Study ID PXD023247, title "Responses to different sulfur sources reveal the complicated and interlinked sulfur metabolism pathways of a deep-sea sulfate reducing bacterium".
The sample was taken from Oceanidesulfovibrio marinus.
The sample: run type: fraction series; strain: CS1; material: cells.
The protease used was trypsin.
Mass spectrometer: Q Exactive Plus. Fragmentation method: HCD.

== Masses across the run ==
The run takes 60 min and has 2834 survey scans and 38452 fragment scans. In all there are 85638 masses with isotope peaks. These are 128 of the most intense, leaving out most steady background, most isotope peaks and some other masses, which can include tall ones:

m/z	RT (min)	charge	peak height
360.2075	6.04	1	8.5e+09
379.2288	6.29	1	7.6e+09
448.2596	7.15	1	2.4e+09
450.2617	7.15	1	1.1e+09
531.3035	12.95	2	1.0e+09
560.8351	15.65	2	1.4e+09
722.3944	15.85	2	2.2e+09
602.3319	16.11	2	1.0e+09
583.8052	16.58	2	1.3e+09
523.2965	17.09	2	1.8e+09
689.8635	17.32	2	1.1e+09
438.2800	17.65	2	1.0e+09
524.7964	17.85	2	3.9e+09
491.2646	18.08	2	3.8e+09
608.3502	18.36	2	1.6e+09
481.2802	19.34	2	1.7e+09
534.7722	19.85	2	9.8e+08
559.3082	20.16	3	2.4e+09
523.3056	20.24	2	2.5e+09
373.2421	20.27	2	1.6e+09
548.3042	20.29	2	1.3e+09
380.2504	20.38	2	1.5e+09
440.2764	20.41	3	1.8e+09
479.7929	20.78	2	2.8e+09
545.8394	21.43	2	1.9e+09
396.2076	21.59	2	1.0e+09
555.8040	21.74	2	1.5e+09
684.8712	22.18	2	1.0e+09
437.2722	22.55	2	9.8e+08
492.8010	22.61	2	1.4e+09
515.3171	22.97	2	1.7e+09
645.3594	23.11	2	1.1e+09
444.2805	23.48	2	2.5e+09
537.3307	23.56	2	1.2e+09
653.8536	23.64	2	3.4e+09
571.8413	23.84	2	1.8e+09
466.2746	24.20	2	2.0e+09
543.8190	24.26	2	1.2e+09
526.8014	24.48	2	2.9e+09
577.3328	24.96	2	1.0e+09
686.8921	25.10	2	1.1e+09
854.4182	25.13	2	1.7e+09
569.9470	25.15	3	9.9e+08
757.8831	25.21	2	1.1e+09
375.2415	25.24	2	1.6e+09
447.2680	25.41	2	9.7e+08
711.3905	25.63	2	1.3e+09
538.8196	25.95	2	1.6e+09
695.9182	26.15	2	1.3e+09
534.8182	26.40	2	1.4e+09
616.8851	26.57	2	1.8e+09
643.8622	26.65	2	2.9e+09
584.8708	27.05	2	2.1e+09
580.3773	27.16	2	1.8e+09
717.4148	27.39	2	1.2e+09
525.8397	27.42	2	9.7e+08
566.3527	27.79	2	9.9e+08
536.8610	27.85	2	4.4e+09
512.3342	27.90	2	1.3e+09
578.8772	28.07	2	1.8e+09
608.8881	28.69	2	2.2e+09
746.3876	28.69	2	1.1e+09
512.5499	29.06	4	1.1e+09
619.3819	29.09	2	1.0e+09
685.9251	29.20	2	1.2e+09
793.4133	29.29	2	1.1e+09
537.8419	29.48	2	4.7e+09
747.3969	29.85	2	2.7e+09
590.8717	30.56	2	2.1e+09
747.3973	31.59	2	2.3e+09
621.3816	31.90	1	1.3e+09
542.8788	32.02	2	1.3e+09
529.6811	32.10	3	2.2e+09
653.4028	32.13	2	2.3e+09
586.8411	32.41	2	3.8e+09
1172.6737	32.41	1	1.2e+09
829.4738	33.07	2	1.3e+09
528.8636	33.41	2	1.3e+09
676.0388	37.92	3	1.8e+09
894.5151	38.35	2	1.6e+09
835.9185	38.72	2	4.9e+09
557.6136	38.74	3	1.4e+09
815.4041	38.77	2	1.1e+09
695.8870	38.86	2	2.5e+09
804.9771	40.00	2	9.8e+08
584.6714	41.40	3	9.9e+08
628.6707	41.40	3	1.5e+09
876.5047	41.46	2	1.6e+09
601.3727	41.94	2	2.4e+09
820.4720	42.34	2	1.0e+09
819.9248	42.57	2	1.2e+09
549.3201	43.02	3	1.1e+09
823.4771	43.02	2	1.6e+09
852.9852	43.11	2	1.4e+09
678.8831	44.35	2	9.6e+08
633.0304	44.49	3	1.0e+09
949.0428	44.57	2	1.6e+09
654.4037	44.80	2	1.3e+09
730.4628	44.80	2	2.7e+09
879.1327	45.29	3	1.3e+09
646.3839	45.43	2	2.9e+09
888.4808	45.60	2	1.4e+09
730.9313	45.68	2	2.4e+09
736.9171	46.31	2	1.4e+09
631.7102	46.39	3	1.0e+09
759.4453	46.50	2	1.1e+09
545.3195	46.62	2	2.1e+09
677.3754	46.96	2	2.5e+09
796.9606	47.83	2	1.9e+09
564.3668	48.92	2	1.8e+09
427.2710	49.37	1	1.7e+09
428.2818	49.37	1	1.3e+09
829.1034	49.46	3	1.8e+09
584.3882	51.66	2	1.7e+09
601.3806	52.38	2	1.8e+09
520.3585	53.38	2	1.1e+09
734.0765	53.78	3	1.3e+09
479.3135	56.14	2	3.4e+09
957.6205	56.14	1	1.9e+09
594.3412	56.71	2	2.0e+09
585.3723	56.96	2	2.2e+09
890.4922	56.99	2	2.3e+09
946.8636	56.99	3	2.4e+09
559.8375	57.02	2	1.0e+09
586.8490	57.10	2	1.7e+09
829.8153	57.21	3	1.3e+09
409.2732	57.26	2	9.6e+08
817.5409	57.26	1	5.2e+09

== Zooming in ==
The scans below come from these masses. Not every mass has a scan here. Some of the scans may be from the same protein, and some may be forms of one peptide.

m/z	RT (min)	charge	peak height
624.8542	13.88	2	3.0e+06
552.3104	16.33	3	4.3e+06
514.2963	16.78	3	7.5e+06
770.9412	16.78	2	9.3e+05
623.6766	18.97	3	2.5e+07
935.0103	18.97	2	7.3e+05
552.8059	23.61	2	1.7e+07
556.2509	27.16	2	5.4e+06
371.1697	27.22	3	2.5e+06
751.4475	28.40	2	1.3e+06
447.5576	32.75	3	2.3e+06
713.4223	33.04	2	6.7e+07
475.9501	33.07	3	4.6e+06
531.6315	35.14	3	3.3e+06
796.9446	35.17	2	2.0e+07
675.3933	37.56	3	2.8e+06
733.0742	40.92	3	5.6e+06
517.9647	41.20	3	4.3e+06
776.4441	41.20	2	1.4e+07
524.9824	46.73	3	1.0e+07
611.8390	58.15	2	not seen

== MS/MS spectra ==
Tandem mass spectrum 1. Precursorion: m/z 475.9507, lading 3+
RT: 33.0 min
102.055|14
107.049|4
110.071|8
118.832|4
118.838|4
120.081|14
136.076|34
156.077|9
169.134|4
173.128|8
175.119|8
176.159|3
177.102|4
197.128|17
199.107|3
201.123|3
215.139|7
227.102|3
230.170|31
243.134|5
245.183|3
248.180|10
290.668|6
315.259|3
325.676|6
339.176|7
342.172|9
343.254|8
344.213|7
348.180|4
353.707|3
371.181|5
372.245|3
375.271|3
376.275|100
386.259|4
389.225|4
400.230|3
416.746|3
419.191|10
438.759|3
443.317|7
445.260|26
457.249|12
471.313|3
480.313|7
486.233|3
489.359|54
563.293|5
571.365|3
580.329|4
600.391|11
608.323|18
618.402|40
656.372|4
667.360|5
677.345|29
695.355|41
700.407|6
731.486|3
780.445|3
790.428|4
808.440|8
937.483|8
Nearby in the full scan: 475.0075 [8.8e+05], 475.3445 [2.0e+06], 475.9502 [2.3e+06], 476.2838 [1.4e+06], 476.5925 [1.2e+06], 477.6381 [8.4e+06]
Proposed sequence: (tmt)-NTYSIEIK(tmt)
Conf.: confident
Peak labels:
y1 376.275
y2 489.359
y2++ 245.183
y3 618.402
y4 731.486
b1 344.213
b2 445.260
b3 608.323
b4 695.355
b5 808.440
b6 937.483
y3-H2O 600.391
b4-H2O 677.345
b5-H2O 790.428
a3 580.329
a4 667.360
a5 780.445
internal SI-CO 173.128
internal SI 201.123
internal IE-CO 215.139
internal IE 243.134
immonium E 102.055
immonium Y 136.076
cleaved tag 230.170

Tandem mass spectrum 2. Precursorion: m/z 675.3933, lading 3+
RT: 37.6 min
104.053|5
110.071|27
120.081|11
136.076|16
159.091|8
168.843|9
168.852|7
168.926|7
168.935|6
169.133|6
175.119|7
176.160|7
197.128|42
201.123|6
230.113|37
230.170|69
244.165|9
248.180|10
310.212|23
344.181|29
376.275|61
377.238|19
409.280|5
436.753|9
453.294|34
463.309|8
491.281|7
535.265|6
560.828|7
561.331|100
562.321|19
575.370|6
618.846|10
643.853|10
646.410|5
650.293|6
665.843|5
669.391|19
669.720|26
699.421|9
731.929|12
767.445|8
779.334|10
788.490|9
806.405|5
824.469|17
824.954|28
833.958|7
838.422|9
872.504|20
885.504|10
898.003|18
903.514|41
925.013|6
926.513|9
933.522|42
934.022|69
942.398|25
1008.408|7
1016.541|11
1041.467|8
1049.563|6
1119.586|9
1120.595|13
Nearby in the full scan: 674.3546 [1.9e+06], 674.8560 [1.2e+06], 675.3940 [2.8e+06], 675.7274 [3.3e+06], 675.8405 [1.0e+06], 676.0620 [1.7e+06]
Proposed sequence: (tmt)-FNAILDSEGK(tmt)DK(tmt)
Conf.: confident
Peak labels:
y1 376.275
y4++ 453.294
y6++ 561.331
y7++ 618.846
y9++ 731.929
y11++ 824.469
b1 377.238
b2 491.281
b3 562.321
b5 788.490
b6 903.514
b8 1119.586
b11++ 824.954
b6-H2O 885.504
precursor-H2O+++ 669.391
precursor-NH3+++ 669.720
immonium F 120.081
cleaved tag 230.170

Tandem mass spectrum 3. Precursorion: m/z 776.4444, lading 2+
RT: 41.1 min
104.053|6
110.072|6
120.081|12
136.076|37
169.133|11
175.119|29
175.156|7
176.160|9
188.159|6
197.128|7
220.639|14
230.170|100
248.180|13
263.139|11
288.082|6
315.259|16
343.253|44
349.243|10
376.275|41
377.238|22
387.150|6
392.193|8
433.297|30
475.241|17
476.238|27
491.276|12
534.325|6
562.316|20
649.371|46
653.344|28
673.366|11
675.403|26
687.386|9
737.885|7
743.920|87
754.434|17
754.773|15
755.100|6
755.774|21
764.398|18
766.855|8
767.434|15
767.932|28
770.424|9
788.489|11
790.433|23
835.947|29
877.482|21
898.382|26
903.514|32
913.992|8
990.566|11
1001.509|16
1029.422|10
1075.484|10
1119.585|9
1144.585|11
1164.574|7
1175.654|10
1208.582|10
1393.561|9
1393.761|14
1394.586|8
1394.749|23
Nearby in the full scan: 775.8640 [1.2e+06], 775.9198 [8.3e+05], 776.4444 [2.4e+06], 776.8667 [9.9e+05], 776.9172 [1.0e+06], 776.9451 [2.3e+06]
Against scan 2, this peptide measures about 472.28 Da lighter. Shared peaks include scan 2's b1, b2, b3, b5, b6, b8 and y1.
Proposed sequence: (tmt)-FNAILDSEGK(tmt)
Conf.: confident
Peak labels:
y1 376.275
y2 433.297
y4 649.371
y5 764.398
y6 877.482
y7 990.566
y9 1175.654
b1 377.238
b2 491.276
b3 562.316
b4 675.403
b5 788.489
b6 903.514
b8 1119.585
a1 349.243
a3 534.325
precursor-H2O++ 767.434
precursor-NH3++ 767.932
immonium F 120.081
cleaved tag 230.170
Probable second peptide in the scan: (tmt)-MDSYGDMIFSR/2 at m/z 775.86, with y1 175.119, b2 476.238, y5 653.344, b6 898.382, b7 1029.422, y9 1075.484

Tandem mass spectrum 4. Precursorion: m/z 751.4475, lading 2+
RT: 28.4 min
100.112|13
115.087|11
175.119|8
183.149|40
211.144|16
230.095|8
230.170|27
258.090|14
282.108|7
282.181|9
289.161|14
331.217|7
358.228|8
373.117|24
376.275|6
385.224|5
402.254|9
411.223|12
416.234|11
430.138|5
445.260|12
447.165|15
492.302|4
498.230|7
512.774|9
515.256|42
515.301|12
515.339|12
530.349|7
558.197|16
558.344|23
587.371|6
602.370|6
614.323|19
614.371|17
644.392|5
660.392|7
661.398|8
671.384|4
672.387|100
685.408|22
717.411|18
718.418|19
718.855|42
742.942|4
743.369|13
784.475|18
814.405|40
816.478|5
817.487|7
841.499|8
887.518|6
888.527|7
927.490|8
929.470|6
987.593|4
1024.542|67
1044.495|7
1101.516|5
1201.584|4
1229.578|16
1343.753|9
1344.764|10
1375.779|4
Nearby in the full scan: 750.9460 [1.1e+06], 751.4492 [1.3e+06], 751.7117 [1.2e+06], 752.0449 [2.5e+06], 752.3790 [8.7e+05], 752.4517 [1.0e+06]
Proposed sequence: not identified
Part of the spectrum fits: (tmt)-QSINPC(cam)DGQPIAEVPEGGR/3 at m/z 751.71, with y1 175.119, y3 289.161, b2 445.260, y5 515.256, b3 558.344, y6 614.323, b4 672.387, y7 743.369, y8 814.405, y9 927.490, b6 929.470, y10 1024.542, b7 1044.495, b8 1101.516, b9 1229.578

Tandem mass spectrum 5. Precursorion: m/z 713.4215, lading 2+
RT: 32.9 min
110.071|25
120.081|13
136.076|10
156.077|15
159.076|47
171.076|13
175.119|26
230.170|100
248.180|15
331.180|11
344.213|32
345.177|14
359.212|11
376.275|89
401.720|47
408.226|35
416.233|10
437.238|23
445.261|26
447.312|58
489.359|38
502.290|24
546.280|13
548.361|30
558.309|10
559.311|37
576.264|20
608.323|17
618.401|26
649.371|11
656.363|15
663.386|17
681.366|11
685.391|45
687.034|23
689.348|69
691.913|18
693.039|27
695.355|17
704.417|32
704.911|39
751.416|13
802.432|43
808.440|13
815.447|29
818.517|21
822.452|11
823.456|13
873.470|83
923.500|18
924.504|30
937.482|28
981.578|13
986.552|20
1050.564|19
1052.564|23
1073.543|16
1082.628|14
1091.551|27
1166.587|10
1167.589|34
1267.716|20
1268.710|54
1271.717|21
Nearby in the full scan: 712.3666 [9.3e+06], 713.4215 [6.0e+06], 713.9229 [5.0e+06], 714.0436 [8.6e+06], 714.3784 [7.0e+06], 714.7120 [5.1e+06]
The same neutral mass as scan 1, at another charge and at about the same time. The peaks in common include scan 1's b2, b3, b4, b5, b6, y1, y2 and y3.
Proposed sequence: (tmt)-NTYSIEIK(tmt)
Conf.: confident
Peak labels:
y1 376.275
y2 489.359
y3 618.401
y5 818.517
y6 981.578
y7 1082.628
b1 344.213
b2 445.261
b3 608.323
b4 695.355
b5 808.440
b6 937.482
b7 1050.564
precursor-H2O++ 704.417
precursor-NH3++ 704.911
immonium Y 136.076
cleaved tag 230.170

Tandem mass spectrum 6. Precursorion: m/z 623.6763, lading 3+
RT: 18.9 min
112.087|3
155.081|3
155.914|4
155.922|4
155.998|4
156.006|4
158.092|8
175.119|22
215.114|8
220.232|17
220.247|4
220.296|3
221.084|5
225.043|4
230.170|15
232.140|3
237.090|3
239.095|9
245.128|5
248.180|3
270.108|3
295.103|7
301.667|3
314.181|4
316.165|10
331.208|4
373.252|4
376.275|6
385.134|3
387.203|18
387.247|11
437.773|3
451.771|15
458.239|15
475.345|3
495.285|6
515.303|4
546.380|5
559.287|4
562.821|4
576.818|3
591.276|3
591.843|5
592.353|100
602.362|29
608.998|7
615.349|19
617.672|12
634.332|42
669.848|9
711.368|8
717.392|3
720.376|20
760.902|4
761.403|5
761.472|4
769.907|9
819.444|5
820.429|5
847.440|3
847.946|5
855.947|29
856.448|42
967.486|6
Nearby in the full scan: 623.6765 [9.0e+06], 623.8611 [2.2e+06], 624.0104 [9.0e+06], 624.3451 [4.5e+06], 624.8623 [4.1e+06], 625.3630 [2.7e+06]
Proposed sequence: (tmt)-GK(tmt)EESYDATVVGR
Conf.: confident
Peak labels:
y1 175.119
y2 232.140
y3 331.208
y6 602.362
y7 717.392
y9 967.486
b3++ 387.247
b4++ 451.771
b5++ 495.285
b6++ 576.818
b7++ 634.332
b8++ 669.848
b9++ 720.376
b10++ 769.907
b11++ 819.444
b12++ 847.946
y1-NH3 158.092
y2-NH3 215.114
y3-NH3 314.181
b9-H2O++ 711.368
b10-H2O++ 760.902
b10-NH3++ 761.403
precursor-H2O+++ 617.672
immonium R-NH3 112.087
cleaved tag 230.170

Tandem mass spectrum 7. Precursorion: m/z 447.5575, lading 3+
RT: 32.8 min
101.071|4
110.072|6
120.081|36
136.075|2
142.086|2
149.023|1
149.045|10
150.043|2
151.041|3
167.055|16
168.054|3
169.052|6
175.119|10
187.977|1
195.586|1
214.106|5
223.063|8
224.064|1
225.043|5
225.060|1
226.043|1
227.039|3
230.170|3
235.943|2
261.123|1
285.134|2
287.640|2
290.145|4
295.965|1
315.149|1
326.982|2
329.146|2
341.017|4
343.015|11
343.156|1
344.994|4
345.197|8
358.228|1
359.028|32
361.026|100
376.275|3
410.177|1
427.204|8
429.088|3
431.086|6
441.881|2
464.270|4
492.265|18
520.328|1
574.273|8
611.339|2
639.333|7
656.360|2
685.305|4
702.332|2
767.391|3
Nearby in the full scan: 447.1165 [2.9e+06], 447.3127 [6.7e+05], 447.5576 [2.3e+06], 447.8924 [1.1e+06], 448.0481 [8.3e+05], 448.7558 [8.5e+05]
Proposed sequence: (tmt)-DFFQFHDR
Conf.: confident
Peak labels:
y1 175.119
y2 290.145
y3 427.204
y3++ 214.106
y4 574.273
y4++ 287.640
y5 702.332
b1 345.197
b2 492.265
b3 639.333
b4 767.391
y3-NH3 410.177
y5-NH3 685.305
y5-NH3++ 343.156
a2 464.270
a3 611.339
precursor-NH3+++ 441.881
immonium Q 101.071
immonium H 110.072
immonium F 120.081
cleaved tag 230.170

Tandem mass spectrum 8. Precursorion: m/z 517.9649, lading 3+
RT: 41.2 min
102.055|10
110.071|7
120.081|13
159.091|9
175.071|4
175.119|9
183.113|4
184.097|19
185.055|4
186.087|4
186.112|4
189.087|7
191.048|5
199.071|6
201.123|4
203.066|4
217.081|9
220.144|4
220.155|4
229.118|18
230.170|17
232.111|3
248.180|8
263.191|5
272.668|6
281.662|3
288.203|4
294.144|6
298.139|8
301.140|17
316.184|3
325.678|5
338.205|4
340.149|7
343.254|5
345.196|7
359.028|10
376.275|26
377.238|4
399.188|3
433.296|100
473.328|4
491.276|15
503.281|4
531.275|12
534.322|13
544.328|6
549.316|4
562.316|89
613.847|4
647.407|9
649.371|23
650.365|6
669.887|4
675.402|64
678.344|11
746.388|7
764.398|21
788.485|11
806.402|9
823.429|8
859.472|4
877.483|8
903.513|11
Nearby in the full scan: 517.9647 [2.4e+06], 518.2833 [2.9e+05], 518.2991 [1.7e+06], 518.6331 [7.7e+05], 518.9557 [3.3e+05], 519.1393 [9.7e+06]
Same neutral mass as scan 3, at another charge and at about the same time. Recurring here: that scan's b4, b5, b6, y1, y2, y4, y5 and y6.
Proposed sequence: (tmt)-FNAILDSEGK(tmt)
Conf.: confident
Peak labels:
y1 376.275
y2 433.296
y4 649.371
y5 764.398
y6 877.483
b1 377.238
b2 491.276
b3 562.316
b4 675.402
b5 788.485
b6 903.513
y3-H2O 544.328
y3-H2O++ 272.668
y4-H2O++ 316.184
y5-H2O 746.388
y6-H2O 859.472
a3 534.322
a4 647.407
internal DS-CO 175.071
internal DS-H2O 185.055
internal NA 186.087
internal SE-CO 189.087
internal SE-H2O 199.071
internal LD-CO 201.123
internal DS 203.066
internal SE 217.081
internal LD 229.118
immonium E 102.055
immonium F 120.081
cleaved tag 230.170

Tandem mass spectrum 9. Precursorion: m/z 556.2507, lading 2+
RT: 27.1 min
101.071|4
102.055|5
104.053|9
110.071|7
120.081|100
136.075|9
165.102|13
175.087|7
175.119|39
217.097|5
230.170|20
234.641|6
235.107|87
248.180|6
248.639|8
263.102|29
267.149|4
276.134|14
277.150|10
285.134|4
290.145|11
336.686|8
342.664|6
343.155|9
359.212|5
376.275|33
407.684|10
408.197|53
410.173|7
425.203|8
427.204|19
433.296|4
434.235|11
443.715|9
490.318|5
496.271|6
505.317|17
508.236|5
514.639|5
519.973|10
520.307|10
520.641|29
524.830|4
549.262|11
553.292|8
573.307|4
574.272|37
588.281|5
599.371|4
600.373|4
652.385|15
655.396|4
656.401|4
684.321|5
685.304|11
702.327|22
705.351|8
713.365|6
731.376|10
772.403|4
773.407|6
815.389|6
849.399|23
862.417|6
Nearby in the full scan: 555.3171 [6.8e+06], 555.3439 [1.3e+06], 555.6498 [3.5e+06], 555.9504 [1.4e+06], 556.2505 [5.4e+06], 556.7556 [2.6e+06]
Relative to scan 7, this peptide measures about 229.16 Da lighter. Shared peaks include that scan's y1, y2, y3, y4 and y5. Moved by the same mass: that scan's b2 to 263.102, b3 to 410.173.
Proposed sequence: DFFQFHDR
Conf.: confident
Peak labels:
y1 175.119
y2 290.145
y3 427.204
y4 574.272
y5 702.327
y6 849.399
y6++ 425.203
b2 263.102
b3 410.173
b5 685.304
y5-H2O 684.321
y5-H2O++ 342.664
y5-NH3++ 343.155
a2 235.107
internal FQ 276.134
internal FH 285.134
immonium Q 101.071
immonium H 110.071
immonium F 120.081

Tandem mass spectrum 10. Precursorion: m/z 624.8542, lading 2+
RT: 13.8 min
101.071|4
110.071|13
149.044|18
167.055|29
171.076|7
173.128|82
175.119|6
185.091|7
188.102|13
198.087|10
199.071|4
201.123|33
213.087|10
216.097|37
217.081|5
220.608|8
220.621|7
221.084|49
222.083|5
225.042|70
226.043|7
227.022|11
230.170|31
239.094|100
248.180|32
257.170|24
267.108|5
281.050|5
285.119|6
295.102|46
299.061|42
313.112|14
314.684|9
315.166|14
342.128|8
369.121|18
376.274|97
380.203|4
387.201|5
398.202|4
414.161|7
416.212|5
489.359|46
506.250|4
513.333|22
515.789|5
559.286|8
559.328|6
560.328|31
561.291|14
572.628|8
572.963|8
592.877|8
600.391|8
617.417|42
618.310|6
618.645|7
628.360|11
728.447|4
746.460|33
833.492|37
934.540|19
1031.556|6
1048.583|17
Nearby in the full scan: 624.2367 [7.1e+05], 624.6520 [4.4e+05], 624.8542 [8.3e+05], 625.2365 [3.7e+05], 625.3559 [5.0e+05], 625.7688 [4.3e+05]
Proposed sequence: TVNTSEQLK(tmt)
Conf.: confident
Peak labels:
y1 376.274
y2 489.359
y3 617.417
y4 746.460
y5 833.492
y6 934.540
y7 1048.583
b2 201.123
b3 315.166
b4 416.212
y3-NH3 600.391
y4-H2O 728.447
y7-NH3 1031.556
y7-H2O++ 515.789
b4-H2O 398.202
a2 173.128
immonium Q 101.071
cleaved tag 230.170

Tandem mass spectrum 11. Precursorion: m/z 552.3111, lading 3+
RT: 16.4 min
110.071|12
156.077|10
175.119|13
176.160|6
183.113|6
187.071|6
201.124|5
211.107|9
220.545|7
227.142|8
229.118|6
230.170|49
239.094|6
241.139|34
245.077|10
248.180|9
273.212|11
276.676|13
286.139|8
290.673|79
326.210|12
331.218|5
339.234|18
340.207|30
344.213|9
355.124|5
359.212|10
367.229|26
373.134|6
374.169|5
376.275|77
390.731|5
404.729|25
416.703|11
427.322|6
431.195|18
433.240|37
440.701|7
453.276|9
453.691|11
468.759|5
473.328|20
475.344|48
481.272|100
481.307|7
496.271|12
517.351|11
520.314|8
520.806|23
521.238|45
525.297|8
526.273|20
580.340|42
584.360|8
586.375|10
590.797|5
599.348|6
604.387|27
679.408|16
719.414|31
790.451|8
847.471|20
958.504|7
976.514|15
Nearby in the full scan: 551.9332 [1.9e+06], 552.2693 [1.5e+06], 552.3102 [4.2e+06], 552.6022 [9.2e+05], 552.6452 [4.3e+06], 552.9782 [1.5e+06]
Proposed sequence: (tmt)-NHVVEGADEVK(tmt)
Conf.: confident
Peak labels:
y1 376.275
y2 475.344
y3 604.387
y4 719.414
y5 790.451
y6 847.471
y7 976.514
b1 344.213
b2 481.272
b2++ 241.139
b3 580.340
b3++ 290.673
b4 679.408
b4++ 340.207
b5++ 404.729
b6++ 433.240
b7++ 468.759
b8++ 526.273
b9++ 590.797
y3-H2O 586.375
y7-H2O 958.504
a2 453.276
internal EG 187.071
internal VE-CO 201.124
internal VE-H2O 211.107
internal VE 229.118
internal DE 245.077
internal VEG 286.139
internal EGAD 373.134
immonium H 110.071
cleaved tag 230.170

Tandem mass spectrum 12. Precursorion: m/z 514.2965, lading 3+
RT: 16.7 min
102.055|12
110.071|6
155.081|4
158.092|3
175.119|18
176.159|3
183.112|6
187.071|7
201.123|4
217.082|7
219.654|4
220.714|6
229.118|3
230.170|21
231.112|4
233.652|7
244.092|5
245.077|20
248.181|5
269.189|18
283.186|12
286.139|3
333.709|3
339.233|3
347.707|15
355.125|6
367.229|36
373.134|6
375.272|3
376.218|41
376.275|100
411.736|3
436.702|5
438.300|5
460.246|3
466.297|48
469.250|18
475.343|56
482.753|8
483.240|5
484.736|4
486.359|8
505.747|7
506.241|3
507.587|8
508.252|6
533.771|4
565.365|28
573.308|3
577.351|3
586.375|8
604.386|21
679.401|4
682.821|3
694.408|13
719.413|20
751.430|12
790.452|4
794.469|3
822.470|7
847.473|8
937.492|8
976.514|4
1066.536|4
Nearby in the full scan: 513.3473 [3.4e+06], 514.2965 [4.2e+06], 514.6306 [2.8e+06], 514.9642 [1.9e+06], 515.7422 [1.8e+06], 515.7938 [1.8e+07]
Relative to scan 11, the neutral mass is about 114.04 Da lighter. Shared peaks include scan 11's y1, y2, y3, y4, y5, y6 and y7. Shifted by that mass, divided by the ion's charge: that scan's b2 to 367.229 (b1 here), b3 to 466.297 (b2 here), b3++ to 233.652 (b2++ here), b4 to 565.365 (b3 here), b4++ to 283.186 (b3++ here).
Proposed sequence: (tmt)-HVVEGADEVK(tmt)
Conf.: confident
Peak labels:
y1 376.275
y2 475.343
y3 604.386
y4 719.413
y5 790.452
y6 847.473
y7 976.514
b1 367.229
b2 466.297
b2++ 233.652
b3 565.365
b3++ 283.186
b4 694.408
b4++ 347.707
b5 751.430
b5++ 376.218
b6 822.470
b6++ 411.736
b7 937.492
b7++ 469.250
b8 1066.536
b8++ 533.771
y3-H2O 586.375
b7-H2O++ 460.246
a1 339.233
a2 438.300
a6 794.469
internal EG 187.071
internal VE-CO 201.123
internal DE-CO 217.082
internal VE 229.118
internal GAD 244.092
internal DE 245.077
internal VEG 286.139
internal EGAD 373.134
immonium E 102.055
immonium H 110.071
cleaved tag 230.170

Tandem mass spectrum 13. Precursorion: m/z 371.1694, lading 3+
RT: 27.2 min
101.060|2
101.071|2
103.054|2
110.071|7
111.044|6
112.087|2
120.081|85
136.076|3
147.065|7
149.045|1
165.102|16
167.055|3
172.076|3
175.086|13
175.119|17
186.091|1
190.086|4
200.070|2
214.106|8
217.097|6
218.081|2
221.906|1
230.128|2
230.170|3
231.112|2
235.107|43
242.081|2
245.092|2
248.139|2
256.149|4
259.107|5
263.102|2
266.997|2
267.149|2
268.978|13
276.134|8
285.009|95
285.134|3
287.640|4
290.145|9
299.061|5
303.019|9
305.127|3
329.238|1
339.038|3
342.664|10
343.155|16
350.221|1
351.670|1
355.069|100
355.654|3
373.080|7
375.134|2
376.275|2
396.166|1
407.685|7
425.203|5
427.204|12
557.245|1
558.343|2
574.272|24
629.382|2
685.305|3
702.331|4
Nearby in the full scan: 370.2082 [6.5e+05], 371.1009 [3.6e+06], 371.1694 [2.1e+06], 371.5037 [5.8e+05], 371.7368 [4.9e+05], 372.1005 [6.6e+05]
The same neutral mass as scan 9, in a different charge state and at about the same time. Shared peaks include that scan's b2, y1, y2, y3, y4, y5 and y6++.
Proposed sequence: DFFQFHDR
Conf.: confident
Peak labels:
y1 175.119
y2 290.145
y3 427.204
y3++ 214.106
y4 574.272
y4++ 287.640
y5 702.331
y5++ 351.670
y6++ 425.203
b2 263.102
y4-NH3 557.245
y5-H2O++ 342.664
y5-NH3++ 343.155
b2-H2O 245.092
a2 235.107
internal FQ-CO 248.139
internal FQ 276.134
internal FH 285.134
immonium Q 101.071
immonium H 110.071
immonium R-NH3 112.087
immonium F 120.081

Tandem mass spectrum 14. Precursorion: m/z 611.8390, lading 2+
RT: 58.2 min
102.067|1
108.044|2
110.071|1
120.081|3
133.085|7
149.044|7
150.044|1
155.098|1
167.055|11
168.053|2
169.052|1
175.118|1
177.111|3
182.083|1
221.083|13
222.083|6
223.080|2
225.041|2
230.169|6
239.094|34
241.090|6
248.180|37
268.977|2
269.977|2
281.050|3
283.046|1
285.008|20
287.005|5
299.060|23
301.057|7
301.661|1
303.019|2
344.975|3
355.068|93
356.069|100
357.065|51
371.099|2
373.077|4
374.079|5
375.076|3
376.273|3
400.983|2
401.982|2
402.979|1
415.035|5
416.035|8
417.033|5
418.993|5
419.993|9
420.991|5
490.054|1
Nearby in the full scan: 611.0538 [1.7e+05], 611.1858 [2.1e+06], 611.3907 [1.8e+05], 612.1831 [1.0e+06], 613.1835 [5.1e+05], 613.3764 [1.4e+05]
Proposed sequence: none found

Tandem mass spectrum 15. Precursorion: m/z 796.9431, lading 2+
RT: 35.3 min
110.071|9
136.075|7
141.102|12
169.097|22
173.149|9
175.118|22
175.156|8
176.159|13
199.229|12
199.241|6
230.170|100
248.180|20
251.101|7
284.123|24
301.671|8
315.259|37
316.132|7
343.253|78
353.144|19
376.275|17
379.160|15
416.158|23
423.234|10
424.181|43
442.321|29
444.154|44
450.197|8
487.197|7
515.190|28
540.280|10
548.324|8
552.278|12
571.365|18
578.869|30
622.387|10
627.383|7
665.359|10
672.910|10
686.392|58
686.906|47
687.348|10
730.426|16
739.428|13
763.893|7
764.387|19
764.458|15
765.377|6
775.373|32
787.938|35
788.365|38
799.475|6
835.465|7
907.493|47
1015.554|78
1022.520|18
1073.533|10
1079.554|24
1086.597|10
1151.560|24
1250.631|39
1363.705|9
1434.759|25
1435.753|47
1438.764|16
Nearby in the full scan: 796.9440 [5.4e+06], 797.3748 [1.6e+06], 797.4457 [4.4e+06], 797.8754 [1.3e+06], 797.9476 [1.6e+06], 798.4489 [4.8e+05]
Proposed sequence: (tmt)-IVEDLK(tmt)SESD
Conf.: confident
Peak labels:
y6 907.493
y7 1022.520
y8 1151.560
y9 1250.631
b1 343.253
b2 442.321
b3 571.365
b4 686.392
b5 799.475
b6++ 578.869
b7++ 622.387
b8++ 686.906
b9++ 730.426
a1 315.259
precursor-H2O++ 787.938
cleaved tag 230.170

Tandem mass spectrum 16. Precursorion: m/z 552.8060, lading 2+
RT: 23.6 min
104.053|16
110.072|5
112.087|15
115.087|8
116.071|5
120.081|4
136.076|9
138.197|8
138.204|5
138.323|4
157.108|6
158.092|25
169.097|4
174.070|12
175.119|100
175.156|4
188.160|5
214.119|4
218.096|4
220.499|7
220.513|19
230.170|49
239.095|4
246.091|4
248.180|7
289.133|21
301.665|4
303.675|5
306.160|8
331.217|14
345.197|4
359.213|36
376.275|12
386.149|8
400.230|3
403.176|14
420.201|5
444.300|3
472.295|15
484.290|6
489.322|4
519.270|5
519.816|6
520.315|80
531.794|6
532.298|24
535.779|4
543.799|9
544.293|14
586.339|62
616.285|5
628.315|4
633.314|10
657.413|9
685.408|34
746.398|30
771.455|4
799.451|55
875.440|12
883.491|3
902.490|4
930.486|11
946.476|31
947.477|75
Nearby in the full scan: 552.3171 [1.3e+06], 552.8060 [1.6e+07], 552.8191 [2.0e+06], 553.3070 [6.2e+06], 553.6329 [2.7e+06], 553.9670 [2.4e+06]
Proposed sequence: (tmt)-ELNVNMR
Conf.: confident
Peak labels:
y1 175.119
y2 306.160
y3 420.201
y4 519.270
y5 633.314
y6 746.398
b1 359.213
b2 472.295
b3 586.339
b4 685.408
b5 799.451
b6 930.486
y1-H2O 157.108
y1-NH3 158.092
y2-NH3 289.133
y3-NH3 403.176
y5-NH3 616.285
a1 331.217
a2 444.300
a4 657.413
a5 771.455
precursor-H2O++ 543.799
precursor-NH3++ 544.293
internal NV 214.119
internal NM-CO 218.096
internal NM 246.091
immonium M 104.053
immonium R-NH3 112.087
cleaved tag 230.170

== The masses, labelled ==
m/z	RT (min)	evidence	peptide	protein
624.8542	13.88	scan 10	TVNTSEQLK(tmt)	Probable periplasmic serine endoprotease DegP-like (A0A6P1ZJX4)
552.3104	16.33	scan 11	(tmt)-NHVVEGADEVK(tmt)	Probable periplasmic serine endoprotease DegP-like (A0A6P1ZJX4)
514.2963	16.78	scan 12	(tmt)-HVVEGADEVK(tmt)	Probable periplasmic serine endoprotease DegP-like (A0A6P1ZJX4)
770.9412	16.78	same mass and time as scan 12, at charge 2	(tmt)-HVVEGADEVK(tmt)	Probable periplasmic serine endoprotease DegP-like (A0A6P1ZJX4)
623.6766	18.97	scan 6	(tmt)-GK(tmt)EESYDATVVGR	Probable periplasmic serine endoprotease DegP-like (A0A6P1ZJX4)
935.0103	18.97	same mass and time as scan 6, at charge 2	(tmt)-GK(tmt)EESYDATVVGR	Probable periplasmic serine endoprotease DegP-like (A0A6P1ZJX4)
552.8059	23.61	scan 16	(tmt)-ELNVNMR	Anti-sigma factor antagonist (A0ABX6NM39)
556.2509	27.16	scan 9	DFFQFHDR	Probable periplasmic serine endoprotease DegP-like (A0A6P1ZJX4)
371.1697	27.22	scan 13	DFFQFHDR	Probable periplasmic serine endoprotease DegP-like (A0A6P1ZJX4)
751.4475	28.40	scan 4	not assigned	-
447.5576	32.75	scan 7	(tmt)-DFFQFHDR	Probable periplasmic serine endoprotease DegP-like (A0A6P1ZJX4)
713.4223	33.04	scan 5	(tmt)-NTYSIEIK(tmt)	Anti-sigma factor antagonist (A0ABX6NM39)
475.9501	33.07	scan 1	(tmt)-NTYSIEIK(tmt)	Anti-sigma factor antagonist (A0ABX6NM39)
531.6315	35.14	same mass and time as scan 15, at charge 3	(tmt)-IVEDLK(tmt)SESD	HAMP domain-containing protein (A0ABX6NJH4)
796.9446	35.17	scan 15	(tmt)-IVEDLK(tmt)SESD	HAMP domain-containing protein (A0ABX6NJH4)
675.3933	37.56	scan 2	(tmt)-FNAILDSEGK(tmt)DK(tmt)	Probable periplasmic serine endoprotease DegP-like (A0A6P1ZJX4)
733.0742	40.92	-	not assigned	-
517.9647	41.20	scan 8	(tmt)-FNAILDSEGK(tmt)	Probable periplasmic serine endoprotease DegP-like (A0A6P1ZJX4)
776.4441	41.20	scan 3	(tmt)-FNAILDSEGK(tmt)	Probable periplasmic serine endoprotease DegP-like (A0A6P1ZJX4)
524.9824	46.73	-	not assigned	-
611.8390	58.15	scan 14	not assigned	-

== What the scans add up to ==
- Scans 1, 5 and 16: 2 peptides of Anti-sigma factor antagonist (E8L03_17965, A0ABX6NM39). These scans cover residues 11-18 and 84-90 of its 115 residues.
- Scans 2, 3, 6, 7, 8, 9, 10, 11, 12 and 13: 7 peptides of Probable periplasmic serine endoprotease DegP-like (DQK91_06545, A0A6P1ZJX4). These scans cover residues 65-81, 126-136, 143-155 and 463-474 of its 495 residues.